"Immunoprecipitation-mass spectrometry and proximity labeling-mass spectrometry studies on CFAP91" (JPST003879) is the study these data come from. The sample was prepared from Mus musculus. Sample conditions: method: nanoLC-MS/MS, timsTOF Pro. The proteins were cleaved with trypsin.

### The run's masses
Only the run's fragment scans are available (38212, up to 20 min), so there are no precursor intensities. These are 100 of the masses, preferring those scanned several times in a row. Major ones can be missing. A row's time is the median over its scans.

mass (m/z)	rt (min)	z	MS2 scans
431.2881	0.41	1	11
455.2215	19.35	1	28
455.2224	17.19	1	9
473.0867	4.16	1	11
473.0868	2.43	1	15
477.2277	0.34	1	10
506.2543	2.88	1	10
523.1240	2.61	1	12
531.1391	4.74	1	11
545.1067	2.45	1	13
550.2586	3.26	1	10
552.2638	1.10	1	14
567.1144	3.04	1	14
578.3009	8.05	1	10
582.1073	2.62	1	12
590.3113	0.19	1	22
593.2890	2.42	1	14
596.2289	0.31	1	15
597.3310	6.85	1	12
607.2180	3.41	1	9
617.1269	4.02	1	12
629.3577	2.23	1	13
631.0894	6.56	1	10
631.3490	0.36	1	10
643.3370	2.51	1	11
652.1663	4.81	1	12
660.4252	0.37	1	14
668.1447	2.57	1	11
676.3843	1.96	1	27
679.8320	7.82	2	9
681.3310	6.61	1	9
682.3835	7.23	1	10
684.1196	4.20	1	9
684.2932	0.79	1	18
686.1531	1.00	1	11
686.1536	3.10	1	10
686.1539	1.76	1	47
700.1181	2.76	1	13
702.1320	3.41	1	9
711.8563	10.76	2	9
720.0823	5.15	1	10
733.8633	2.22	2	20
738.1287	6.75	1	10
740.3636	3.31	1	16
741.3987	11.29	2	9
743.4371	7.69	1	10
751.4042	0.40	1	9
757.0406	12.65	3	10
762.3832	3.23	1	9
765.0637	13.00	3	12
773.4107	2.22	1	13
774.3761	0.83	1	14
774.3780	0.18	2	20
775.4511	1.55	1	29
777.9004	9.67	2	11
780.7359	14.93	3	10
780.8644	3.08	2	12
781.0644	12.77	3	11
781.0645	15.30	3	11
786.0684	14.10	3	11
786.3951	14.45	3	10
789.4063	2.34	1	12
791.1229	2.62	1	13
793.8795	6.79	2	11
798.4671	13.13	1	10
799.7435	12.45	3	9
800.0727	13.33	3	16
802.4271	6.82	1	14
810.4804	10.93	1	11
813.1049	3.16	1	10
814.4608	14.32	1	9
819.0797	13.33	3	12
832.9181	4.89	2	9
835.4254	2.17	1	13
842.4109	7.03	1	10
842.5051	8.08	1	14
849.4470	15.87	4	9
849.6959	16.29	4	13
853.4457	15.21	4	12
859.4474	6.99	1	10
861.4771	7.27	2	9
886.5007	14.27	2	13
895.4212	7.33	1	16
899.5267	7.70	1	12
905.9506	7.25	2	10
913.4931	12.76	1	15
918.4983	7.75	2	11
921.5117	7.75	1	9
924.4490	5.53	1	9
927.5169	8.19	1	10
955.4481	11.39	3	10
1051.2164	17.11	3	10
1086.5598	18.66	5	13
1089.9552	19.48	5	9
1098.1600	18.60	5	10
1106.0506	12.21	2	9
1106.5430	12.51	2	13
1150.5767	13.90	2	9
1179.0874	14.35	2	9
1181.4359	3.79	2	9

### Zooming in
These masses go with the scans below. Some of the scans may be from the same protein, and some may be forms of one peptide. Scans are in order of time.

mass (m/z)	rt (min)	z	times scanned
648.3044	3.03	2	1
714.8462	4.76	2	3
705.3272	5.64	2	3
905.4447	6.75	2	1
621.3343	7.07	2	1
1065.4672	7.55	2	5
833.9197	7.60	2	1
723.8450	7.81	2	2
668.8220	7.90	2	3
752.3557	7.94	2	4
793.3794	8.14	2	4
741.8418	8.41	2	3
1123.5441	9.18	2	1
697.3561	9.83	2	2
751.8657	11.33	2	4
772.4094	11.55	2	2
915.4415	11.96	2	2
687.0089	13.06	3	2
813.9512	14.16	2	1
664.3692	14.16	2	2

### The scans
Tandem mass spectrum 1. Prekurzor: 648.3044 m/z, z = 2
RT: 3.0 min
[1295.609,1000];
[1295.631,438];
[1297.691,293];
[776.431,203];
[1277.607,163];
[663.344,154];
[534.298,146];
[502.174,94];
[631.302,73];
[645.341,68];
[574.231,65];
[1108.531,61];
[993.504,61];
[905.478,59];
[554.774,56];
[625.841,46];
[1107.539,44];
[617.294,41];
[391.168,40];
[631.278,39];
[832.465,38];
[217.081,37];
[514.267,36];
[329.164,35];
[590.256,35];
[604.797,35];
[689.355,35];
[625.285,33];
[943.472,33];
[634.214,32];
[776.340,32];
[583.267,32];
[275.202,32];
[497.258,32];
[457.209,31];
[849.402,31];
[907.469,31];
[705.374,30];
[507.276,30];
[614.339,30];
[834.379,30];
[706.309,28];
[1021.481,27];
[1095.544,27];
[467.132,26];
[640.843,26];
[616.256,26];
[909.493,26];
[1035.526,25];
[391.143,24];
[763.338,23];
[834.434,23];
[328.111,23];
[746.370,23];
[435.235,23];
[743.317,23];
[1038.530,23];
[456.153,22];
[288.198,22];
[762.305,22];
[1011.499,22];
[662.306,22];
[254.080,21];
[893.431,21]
Peptide candidates:
* STDSEIEVC[Carbamidomethyl]KK (confidence 99%)
Source protein: Coiled-coil domain-containing protein 40 (Ccdc40, Q8BI79)
Ions assigned:
y2	275.202
b4	391.143
y3	435.235
b5-H2O	502.174
y4	534.298
y10^2	604.797
y5-H2O	645.341
y5	663.344
b7	762.305
y6	776.431
y7	905.478
y9	1107.539
precursor	1295.609

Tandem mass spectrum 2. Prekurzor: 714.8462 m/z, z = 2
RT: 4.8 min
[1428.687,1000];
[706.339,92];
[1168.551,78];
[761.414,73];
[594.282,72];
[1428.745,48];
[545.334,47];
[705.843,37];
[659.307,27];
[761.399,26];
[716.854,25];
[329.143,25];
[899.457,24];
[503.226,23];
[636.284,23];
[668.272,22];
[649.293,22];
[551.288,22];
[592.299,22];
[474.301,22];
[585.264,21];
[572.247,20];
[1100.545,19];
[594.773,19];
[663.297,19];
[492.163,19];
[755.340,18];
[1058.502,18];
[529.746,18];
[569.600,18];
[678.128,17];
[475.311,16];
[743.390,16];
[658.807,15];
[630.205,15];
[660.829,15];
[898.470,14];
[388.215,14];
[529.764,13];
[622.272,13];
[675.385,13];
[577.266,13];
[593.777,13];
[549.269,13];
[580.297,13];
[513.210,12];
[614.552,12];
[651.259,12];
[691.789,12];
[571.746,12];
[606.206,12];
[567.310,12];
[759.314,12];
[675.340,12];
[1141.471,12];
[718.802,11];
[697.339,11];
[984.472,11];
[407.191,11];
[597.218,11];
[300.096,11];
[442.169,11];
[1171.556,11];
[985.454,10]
Peptide candidates:
* LEQC[Carbamidomethyl]HSEASVLR (confidence 99%)
Source protein: Acrosin-binding protein (Acrbp, Q3V140)
Ions assigned:
y4	474.301
b4-H2O	513.210
y9^2	529.764
y5	545.334
y10-NH3^2	585.264
y10^2	593.777
y11-H2O^2	649.293
b5-NH3	651.259
b5	668.272
precursor-H2O^2	705.843
precursor-NH3^2	706.339
y7	761.414
y8	898.470
y9	1058.502
y10-H2O	1168.551
precursor	1428.687

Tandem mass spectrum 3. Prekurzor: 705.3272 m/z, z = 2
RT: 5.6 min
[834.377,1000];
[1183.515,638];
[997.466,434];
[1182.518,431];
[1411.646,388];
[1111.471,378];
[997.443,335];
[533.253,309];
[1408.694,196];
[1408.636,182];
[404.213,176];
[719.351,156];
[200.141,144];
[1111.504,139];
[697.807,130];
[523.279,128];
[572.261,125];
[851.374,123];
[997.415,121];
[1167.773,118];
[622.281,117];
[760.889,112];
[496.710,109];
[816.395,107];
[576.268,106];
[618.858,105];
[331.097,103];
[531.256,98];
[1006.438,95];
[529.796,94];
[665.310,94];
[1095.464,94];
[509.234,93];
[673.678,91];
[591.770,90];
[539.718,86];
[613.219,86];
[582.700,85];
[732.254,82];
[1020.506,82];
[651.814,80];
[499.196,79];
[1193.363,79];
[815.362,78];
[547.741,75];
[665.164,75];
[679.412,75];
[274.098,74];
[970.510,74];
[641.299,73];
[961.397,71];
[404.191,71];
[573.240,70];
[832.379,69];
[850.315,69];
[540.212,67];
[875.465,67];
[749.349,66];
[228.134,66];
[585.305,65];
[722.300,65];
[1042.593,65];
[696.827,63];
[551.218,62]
Peptide candidates:
* [Carbamidomethyl]-AVANYDSVEAGEK (confidence 75%)
Source protein: Peroxisomal multifunctional enzyme type 2 (Hsd17b4, P51660), if the peptide is right
Ions assigned:
a2	200.141
b2	228.134
y4	404.213
y5	533.253
y10-NH3^2	547.741
b5	576.268
y11^2	591.770
y12^2	641.299
precursor-NH3^2	696.827
y7	719.351
y8	834.377
y9	997.443
b9	1006.438
y10	1111.504
y11	1182.518

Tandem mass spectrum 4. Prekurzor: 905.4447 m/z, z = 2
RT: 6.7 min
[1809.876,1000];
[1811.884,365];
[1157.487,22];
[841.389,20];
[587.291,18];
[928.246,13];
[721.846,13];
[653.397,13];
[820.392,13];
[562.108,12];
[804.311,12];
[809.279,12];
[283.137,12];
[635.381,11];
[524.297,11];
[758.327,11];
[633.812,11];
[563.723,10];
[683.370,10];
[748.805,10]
Peptide candidates:
* KPDQTLDEDDPGAAPLK (confidence 60%)
Source protein: Basigin (Bsg, P18572), if the peptide is right
Ions assigned:
y7	653.397
b6	683.370
y16^2	841.389
b10	1157.487
precursor	1809.876

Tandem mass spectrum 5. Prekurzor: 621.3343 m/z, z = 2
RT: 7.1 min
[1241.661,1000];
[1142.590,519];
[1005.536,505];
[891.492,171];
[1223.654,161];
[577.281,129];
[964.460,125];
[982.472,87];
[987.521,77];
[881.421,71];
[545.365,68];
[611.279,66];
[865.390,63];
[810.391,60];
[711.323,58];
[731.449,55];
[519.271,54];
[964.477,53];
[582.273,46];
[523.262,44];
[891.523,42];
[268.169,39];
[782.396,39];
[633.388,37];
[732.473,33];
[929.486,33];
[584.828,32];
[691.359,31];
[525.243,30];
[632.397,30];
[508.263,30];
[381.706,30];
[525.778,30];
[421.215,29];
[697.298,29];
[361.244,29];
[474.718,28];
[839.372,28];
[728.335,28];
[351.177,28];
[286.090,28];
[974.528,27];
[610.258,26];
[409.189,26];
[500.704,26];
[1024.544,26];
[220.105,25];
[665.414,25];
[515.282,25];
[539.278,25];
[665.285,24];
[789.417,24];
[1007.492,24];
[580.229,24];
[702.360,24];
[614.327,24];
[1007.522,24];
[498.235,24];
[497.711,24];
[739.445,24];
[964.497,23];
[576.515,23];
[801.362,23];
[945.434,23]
Peptide candidates:
* VHNC[Carbamidomethyl]VSLATLK (confidence 99%)
Source protein: Histone H1.9 (H1-9, Q9QYL0)
Ions assigned:
b3	351.177
y3	361.244
b10-H2O^2	539.278
y5	545.365
y6	632.397
b6	697.298
a7	782.396
b7	810.391
b8	881.421
y8	891.492
b9-H2O	964.460
b9	982.472
y9-H2O	987.521
y9	1005.536
y10	1142.590
precursor	1241.661

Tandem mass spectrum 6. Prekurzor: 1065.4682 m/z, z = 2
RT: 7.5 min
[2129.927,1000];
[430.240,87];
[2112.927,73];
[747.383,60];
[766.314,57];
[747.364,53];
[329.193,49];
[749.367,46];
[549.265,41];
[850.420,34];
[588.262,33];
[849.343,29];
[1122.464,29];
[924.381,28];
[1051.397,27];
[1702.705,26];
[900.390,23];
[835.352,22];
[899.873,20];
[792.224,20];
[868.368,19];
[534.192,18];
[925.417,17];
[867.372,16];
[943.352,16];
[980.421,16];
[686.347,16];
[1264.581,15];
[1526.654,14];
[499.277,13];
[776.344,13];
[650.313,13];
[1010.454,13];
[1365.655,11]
Peptide candidates:
* [Carbamidomethyl]-LYQSGC[Carbamidomethyl]TGPTC[Carbamidomethyl]TPGYTPGR (confidence 90%)
Source protein: Heat shock 70 kDa protein 1-like (Hspa1l, P16627)
Ions assigned:
y3	329.193
y4	430.240
b4	549.265
y6	650.313
y7	747.383
b6	766.314
b7-H2O	849.343
b7	867.372
b8	924.381
y18^2	980.421
precursor	2129.927

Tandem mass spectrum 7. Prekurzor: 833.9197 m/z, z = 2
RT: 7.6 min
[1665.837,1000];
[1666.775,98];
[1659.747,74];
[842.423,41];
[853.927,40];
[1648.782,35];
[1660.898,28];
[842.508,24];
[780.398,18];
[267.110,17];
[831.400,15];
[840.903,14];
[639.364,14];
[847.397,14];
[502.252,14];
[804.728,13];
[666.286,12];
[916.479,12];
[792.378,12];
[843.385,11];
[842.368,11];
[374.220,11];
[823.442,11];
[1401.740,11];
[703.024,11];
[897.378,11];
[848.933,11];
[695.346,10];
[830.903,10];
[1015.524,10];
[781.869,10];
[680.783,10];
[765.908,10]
Peptide candidates:
* HESGQLVAETGALAQR (confidence 60%)
Source protein: Tektin-4 (Tekt4, Q149S1), if the peptide is right
Ions assigned:
b2	267.110
y3	374.220
y9	916.479

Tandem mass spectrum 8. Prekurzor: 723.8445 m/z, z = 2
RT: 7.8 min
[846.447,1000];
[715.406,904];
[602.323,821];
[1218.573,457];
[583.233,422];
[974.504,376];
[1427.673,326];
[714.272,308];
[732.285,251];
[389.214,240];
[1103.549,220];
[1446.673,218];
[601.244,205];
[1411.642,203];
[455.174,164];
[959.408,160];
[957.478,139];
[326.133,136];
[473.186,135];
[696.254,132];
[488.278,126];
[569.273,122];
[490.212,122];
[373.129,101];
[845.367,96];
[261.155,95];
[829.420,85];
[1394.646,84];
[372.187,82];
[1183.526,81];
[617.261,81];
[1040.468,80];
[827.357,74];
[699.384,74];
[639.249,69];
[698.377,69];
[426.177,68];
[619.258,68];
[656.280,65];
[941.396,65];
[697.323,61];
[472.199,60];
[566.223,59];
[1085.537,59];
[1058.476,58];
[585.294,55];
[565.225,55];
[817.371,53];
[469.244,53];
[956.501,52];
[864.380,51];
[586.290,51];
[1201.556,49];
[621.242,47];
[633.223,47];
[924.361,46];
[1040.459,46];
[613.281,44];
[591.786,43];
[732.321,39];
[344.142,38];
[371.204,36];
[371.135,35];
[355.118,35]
Peptide candidates:
* EVDEQMLNVQNK (confidence 99%)
Source protein: Tubulin beta-4B chain (Tubb4b, P68372) (or a close relative)
Ions assigned:
y2	261.155
b3-H2O	326.133
b3	344.142
y3-H2O	371.204
y3-NH3	372.187
y3	389.214
b4-H2O	455.174
int(VDEQ)	472.199
b4	473.186
y4	488.278
b5-H2O	583.233
y5-NH3	585.294
b5	601.244
y5	602.323
y6-NH3	698.377
b6-H2O	714.272
y6	715.406
b6	732.285
a7	817.371
b7-H2O	827.357
y7-NH3	829.420
b7	845.367
y7	846.447
b8-H2O	941.396
y8-NH3	957.478
b8	959.408
y8	974.504
b9-H2O	1040.468
b9	1058.476
y9-H2O	1085.537
y9	1103.549
y10-NH3	1201.556
y10	1218.573
precursor	1446.673

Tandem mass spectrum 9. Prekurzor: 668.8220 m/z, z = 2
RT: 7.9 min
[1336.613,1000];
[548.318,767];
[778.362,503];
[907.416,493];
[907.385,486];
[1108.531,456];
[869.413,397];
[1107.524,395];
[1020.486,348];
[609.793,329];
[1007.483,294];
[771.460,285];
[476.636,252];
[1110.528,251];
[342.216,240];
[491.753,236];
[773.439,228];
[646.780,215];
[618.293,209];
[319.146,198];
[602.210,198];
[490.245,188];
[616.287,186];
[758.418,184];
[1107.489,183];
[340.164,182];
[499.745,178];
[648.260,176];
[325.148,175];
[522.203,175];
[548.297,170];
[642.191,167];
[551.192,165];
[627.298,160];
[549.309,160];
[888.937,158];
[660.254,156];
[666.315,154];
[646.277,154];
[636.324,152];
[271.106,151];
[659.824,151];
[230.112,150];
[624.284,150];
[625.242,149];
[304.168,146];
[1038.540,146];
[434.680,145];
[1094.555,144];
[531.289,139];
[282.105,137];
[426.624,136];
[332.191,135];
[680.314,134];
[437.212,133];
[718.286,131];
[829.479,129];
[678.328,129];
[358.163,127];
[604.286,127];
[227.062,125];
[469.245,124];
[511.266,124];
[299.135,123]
Peptide candidates:
* TQSIEDDPIYR (confidence 99%)
Source protein: Protein polyglycylase TTLL10 (Ttll10, A4Q9F3)
Ions assigned:
b2	230.112
b3-H2O	299.135
y4-NH3	531.289
y4	548.318
y10-NH3^2	609.793
y10^2	618.293
precursor-H2O^2	659.824
y6	778.362
y7	907.416
y8	1020.486
y9	1107.524
y9+i	1108.531

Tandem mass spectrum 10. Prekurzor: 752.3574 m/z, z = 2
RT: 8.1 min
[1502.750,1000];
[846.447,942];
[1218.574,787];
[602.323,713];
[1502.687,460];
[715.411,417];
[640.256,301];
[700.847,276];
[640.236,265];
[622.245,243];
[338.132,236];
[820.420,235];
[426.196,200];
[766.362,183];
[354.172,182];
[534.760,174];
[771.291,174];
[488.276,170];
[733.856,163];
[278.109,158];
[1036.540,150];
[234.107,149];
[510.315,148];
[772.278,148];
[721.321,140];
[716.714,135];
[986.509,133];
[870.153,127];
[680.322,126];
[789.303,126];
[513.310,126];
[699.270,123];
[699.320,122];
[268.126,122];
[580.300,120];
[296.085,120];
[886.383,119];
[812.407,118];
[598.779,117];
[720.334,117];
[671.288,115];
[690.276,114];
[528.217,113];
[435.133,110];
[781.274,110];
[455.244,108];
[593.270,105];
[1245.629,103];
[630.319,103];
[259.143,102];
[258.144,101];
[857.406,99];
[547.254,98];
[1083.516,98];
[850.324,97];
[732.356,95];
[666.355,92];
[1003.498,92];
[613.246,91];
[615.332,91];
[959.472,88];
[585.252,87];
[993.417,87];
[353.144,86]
Peptide candidates:
* [Carbamidomethyl]-EVDEQMLNVQNK (confidence 30%)
* E[Carbamidomethyl]VDEQMLNVQNK (confidence 5%)
The site of the modification is ambiguous.
Source protein: Tubulin beta-4B chain (Tubb4b, P68372) (or a close relative), if the peptide is right
Ions assigned (top candidate):
a2	258.144
b2-H2O	268.126
y4	488.276
y5	602.323
b5-H2O	640.256
y6	715.411
b6-H2O	771.291
b6-NH3	772.278
b6	789.303
y7	846.447
y10	1218.574

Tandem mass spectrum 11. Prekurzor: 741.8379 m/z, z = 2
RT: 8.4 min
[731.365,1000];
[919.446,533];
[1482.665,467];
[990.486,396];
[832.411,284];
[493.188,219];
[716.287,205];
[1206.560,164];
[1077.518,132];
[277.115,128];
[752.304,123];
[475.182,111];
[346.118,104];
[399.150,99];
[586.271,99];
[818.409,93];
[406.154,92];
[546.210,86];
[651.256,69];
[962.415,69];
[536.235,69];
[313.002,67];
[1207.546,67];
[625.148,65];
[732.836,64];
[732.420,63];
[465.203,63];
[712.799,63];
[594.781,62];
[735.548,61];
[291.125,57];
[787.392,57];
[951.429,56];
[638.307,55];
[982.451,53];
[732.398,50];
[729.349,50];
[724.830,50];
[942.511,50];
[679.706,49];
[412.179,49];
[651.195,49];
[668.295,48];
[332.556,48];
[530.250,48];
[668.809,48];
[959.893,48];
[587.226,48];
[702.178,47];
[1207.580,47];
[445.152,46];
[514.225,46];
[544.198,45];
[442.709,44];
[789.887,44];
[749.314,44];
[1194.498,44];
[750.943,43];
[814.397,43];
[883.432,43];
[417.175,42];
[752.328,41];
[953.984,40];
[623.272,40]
Peptide candidates:
* FEESASTPETWAK (confidence 99%)
Source protein: Tektin-4 (Tekt4, Q149S1)
Ions assigned:
b2	277.115
b3	406.154
int(ETW)	417.175
b4-H2O	475.182
b4	493.188
int(PETW)	514.225
y10-H2O^2	530.250
b5-H2O	546.210
y11-H2O^2	594.781
b6	651.256
y12^2	668.295
y6	731.365
precursor-H2O^2	732.836
b7	752.304
y7-H2O	814.397
y7	832.411
y8	919.446
y9	990.486
y10	1077.518
y11	1206.560
precursor	1482.665

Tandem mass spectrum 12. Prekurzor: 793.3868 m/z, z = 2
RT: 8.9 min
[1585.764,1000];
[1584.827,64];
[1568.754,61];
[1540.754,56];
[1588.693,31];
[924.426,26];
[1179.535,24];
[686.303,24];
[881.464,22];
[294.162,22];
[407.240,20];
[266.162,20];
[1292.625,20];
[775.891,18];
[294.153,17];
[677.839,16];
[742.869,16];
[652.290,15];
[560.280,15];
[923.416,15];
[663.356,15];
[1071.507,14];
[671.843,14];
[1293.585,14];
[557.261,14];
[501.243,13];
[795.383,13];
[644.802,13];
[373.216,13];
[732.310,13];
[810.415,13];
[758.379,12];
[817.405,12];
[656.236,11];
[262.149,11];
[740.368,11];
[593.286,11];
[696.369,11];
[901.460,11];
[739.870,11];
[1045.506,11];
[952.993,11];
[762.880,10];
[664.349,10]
Peptide candidates:
* [Carbamidomethyl]-HVLQQFADNDVSR (confidence 20%)
* H[Carbamidomethyl]VLQQFADNDVSR (confidence 15%)
The site of the modification is ambiguous.
Source protein: Peroxisomal multifunctional enzyme type 2 (Hsd17b4, P51660), if the peptide is right
Ions assigned (top candidate):
y2	262.149
a2	266.162
b2	294.153
b3	407.240
b5	663.356
b6	810.415
b7	881.464
y8	923.416
y10	1179.535
y11	1292.625
precursor	1585.764

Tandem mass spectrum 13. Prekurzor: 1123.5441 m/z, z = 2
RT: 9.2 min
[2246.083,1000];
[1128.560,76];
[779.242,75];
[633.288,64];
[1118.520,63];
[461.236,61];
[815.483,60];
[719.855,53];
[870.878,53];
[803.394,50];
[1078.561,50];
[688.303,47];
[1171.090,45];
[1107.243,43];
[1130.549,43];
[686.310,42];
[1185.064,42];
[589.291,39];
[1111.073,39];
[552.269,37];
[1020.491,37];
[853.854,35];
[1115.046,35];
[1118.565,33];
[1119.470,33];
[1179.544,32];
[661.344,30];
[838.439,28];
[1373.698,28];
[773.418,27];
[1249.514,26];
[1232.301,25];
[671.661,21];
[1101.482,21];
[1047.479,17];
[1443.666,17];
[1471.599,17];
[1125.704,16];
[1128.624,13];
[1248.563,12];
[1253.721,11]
Peptide candidates:
* [Carbamidomethyl]-SGASTATAVTDVPSGNLAGAGEAGK (confidence 35%)
Source protein: Coronin-1B (Coro1b, Q9WUM3), if the peptide is right
Ions assigned:
y5	461.236
y7	589.291
b7	633.288
b8-H2O	686.310
y9	773.418
b9	803.394
precursor-NH3^2	1115.046
b12	1118.520
y13	1128.560
precursor	2246.083

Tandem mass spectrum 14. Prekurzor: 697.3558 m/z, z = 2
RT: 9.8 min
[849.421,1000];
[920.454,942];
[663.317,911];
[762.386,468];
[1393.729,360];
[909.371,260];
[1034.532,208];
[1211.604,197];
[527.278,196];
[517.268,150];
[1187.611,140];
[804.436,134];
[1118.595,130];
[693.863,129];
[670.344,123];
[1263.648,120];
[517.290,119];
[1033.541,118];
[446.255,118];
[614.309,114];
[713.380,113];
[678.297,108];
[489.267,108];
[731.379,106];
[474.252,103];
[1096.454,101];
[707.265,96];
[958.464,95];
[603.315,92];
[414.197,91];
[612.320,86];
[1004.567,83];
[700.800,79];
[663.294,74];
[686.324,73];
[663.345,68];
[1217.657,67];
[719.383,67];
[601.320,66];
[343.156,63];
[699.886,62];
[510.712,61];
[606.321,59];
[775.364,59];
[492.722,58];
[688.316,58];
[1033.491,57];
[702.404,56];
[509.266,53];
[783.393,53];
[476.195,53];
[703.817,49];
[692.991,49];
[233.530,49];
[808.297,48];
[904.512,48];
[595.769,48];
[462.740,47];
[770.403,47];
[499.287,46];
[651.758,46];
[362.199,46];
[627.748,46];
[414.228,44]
Peptide candidates:
* TSTALASVGSAIC[Carbamidomethyl]R (confidence 90%)
Source protein: Tumor protein D52-like 3 (Trpd52l3, Q9CQ14)
Ions assigned:
b4-H2O	343.156
a5	446.255
b5	474.252
y10^2	517.268
b6-H2O	527.278
y12^2	603.315
b7-H2O	614.309
y6	663.317
b8-H2O	713.380
b8	731.379
y7	762.386
b9-H2O	770.403
y8	849.421
y9	920.454
y10	1033.541
y12-H2O	1187.611

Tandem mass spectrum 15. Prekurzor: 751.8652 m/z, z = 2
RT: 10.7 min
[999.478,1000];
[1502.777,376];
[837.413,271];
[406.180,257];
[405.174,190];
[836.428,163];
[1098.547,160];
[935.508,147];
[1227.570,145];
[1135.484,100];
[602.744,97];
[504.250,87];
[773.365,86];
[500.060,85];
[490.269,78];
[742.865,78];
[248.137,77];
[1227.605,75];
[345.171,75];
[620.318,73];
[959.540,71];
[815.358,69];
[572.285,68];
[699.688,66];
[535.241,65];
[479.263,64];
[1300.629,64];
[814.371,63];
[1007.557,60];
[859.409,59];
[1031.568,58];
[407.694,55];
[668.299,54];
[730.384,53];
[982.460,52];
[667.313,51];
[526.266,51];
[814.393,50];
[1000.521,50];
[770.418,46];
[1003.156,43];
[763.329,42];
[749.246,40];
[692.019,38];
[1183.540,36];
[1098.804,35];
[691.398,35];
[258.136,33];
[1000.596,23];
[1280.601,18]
Peptide candidates:
* [Carbamidomethyl]-FAEVYFAQSQQK (confidence 70%)
Source protein: Malectin (Mlec, Q6ZQI3), if the peptide is right
Ions assigned:
a2	248.137
b3	405.174
y4	490.269
b4	504.250
b5	667.313
precursor-H2O^2	742.865
b6	814.371
y7	836.428
y8-NH3	982.460
y8	999.478
y9	1098.547
y10	1227.605

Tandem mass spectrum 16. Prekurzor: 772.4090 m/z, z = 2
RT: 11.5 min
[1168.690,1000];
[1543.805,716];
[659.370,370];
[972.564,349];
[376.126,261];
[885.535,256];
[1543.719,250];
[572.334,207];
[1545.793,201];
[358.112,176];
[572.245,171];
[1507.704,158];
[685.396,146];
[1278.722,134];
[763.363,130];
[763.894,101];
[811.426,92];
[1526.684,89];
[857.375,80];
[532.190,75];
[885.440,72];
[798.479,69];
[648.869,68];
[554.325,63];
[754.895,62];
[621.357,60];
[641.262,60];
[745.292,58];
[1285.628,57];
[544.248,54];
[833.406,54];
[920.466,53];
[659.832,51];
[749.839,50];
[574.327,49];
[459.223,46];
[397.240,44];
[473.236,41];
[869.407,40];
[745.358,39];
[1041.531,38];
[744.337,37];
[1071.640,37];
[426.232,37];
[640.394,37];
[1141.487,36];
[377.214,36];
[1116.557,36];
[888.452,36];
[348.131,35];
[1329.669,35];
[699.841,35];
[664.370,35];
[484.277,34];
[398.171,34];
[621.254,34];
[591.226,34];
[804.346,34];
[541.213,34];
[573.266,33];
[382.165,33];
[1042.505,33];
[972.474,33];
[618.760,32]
Peptide candidates:
* C[Carbamidomethyl]SQPVSILSPNTLK (confidence 99%)
Source protein: Acrosin-binding protein (Acrbp, Q3V140)
Ions assigned:
a3	348.131
b3-H2O	358.112
b3	376.126
int(PVSI)	397.240
int(PNTL)	426.232
a5	544.248
y5-H2O	554.325
b5	572.245
y5	572.334
b6-H2O	641.262
y12^2	648.869
y6	659.370
precursor-NH3^2	763.894
b8	885.440
y8	885.535
b9	972.474
y9	972.564
y10	1071.640
y11	1168.690
y12-H2O	1278.722
precursor	1543.805

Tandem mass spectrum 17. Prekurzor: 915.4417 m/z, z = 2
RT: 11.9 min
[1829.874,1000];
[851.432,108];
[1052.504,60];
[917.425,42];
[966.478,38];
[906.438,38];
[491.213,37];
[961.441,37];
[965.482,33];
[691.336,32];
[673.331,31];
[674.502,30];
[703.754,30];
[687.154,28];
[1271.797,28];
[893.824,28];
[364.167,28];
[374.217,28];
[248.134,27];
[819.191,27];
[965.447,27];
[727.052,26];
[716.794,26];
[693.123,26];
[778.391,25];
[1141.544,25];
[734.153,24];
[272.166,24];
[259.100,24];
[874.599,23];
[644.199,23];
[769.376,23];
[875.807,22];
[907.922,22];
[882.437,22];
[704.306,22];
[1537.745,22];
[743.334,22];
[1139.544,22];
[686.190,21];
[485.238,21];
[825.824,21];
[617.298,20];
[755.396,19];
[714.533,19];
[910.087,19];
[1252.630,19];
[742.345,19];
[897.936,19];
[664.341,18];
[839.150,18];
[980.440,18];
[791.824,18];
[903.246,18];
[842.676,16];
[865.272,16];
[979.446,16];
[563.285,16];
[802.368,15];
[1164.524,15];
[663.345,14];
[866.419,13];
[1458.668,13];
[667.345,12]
Peptide candidates:
* FQSQSLSSNPSFFTPR (confidence 90%)
Source protein: Acrosin-binding protein (Acrbp, Q3V140)
Ions assigned:
a2	248.134
y2	272.166
b4	491.213
a6	663.345
y5	667.345
b6-H2O	673.331
b6	691.336
y14-NH3^2	769.376
y7	851.432
precursor-H2O^2	906.438
b9-H2O	961.441
y8	965.482
y8+i	966.478
b9	979.446
y9	1052.504
y10	1139.544
y11	1252.630
y14-NH3	1537.745
precursor	1829.874

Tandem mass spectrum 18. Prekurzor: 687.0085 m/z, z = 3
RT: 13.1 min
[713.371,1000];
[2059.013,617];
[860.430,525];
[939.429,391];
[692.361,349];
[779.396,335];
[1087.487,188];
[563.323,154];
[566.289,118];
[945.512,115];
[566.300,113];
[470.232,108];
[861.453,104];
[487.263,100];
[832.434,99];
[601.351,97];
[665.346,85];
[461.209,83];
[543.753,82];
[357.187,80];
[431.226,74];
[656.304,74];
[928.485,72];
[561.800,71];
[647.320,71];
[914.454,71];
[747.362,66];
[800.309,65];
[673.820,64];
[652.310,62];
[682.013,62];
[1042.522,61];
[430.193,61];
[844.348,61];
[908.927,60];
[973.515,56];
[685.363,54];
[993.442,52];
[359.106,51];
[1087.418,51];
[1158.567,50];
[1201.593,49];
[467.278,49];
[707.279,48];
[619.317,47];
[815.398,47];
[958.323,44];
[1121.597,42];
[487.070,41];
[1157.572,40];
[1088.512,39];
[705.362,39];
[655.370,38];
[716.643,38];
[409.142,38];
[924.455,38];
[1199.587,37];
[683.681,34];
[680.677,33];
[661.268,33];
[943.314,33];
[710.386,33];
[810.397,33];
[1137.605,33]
Peptide candidates: no confident match

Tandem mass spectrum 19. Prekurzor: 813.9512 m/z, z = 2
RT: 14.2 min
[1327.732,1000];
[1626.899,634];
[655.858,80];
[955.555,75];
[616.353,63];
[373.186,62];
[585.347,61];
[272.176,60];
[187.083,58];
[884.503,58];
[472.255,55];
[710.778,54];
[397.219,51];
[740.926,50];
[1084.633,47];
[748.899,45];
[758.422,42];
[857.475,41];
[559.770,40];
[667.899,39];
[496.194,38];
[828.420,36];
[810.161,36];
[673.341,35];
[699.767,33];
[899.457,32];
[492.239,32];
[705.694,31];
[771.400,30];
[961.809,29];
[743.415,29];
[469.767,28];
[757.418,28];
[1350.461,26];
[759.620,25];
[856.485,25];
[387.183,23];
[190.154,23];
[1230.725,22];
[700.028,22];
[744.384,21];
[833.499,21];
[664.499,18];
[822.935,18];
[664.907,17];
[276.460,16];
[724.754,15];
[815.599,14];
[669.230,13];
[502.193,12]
Peptide candidates:
* LWPFQVINEAGKPK (confidence 90%)
Source protein: Heat shock 70 kDa protein 1-like (Hspa1l, P16627)
Ions assigned:
a2	272.176
int(PFQ)	373.186
b3	397.219
y9-NH3^2	469.767
int(PFQV)	472.255
y12-NH3^2	655.858
y7	743.415
y13-NH3^2	748.899
y13^2	757.418
y8	856.485
b7	884.503
y9	955.555
y12	1327.732
precursor	1626.899

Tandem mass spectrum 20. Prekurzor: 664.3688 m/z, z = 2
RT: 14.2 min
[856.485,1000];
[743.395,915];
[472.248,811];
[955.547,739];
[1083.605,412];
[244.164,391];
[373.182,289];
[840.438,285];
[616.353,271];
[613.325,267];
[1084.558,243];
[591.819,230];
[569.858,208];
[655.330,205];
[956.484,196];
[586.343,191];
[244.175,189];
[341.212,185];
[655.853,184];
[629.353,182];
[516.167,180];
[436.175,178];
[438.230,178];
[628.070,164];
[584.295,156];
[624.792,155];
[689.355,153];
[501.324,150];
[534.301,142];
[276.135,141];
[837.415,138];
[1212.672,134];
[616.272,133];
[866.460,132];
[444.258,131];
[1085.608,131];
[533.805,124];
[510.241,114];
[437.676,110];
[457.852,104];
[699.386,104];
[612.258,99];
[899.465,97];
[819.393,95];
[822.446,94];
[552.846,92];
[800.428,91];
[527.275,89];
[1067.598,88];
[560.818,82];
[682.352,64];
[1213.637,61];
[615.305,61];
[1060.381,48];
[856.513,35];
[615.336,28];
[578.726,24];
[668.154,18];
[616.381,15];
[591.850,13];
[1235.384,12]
Peptide candidates:
* PFQVINEAGKPK (confidence 99%)
Source protein: Heat shock 70 kDa protein 1-like (Hspa1l, P16627)
Ions assigned:
y2	244.164
int(QVI)	341.212
b3	373.182
a4	444.258
b4	472.248
y10-NH3^2	533.805
y6	629.353
precursor-NH3^2	655.853
b6-NH3	682.352
b6	699.386
y7	743.395
y8	856.485
b8	899.465
y9	955.547
b9	956.484
y10	1083.605
b10	1084.558
y11-H2O	1212.672
y11-NH3	1213.637

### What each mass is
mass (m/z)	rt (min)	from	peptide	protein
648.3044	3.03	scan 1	STDSEIEVC[Carbamidomethyl]KK	Ccdc40
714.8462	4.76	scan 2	LEQC[Carbamidomethyl]HSEASVLR	Acrbp
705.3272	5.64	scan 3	[Carbamidomethyl]-AVANYDSVEAGEK (uncertain)	Hsd17b4, if the peptide is right
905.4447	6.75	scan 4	KPDQTLDEDDPGAAPLK (uncertain)	Bsg, if the peptide is right
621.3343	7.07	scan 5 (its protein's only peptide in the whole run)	VHNC[Carbamidomethyl]VSLATLK	H1-9 (rests on one peptide)
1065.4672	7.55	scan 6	[Carbamidomethyl]-LYQSGC[Carbamidomethyl]TGPTC[Carbamidomethyl]TPGYTPGR	Hspa1l
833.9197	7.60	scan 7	HESGQLVAETGALAQR (uncertain)	Tekt4, if the peptide is right
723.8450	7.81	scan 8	EVDEQMLNVQNK	Tubb4b (or a close relative)
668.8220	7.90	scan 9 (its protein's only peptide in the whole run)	TQSIEDDPIYR	Ttll10 (rests on one peptide)
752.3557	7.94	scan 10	[Carbamidomethyl]-EVDEQMLNVQNK (only a guess)	Tubb4b (or a close relative), if the peptide is right
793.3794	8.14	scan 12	[Carbamidomethyl]-HVLQQFADNDVSR (only a guess)	Hsd17b4, if the peptide is right
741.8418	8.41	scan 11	FEESASTPETWAK	Tekt4
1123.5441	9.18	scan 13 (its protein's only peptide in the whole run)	[Carbamidomethyl]-SGASTATAVTDVPSGNLAGAGEAGK (only a guess)	Coro1b, if the peptide is right (rests on one peptide)
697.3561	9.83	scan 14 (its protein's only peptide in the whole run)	TSTALASVGSAIC[Carbamidomethyl]R	Trpd52l3 (rests on one peptide)
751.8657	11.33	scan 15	[Carbamidomethyl]-FAEVYFAQSQQK (uncertain)	Mlec, if the peptide is right
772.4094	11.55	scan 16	C[Carbamidomethyl]SQPVSILSPNTLK	Acrbp
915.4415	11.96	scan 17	FQSQSLSSNPSFFTPR	Acrbp
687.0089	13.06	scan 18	unknown	-
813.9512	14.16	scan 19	LWPFQVINEAGKPK	Hspa1l
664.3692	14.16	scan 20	PFQVINEAGKPK	Hspa1l

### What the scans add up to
- Scans 2, 16 and 17: 3 peptides of Acrosin-binding protein (Acrbp, Q3V140). These scans cover residues 122-135, 255-270 and 379-390 of its 540 residues.
- Scans 6, 19 and 20: 3 peptides of Heat shock 70 kDa protein 1-like (Hspa1l, P16627). These scans cover residues 91-104 and 612-630 of its 641 residues.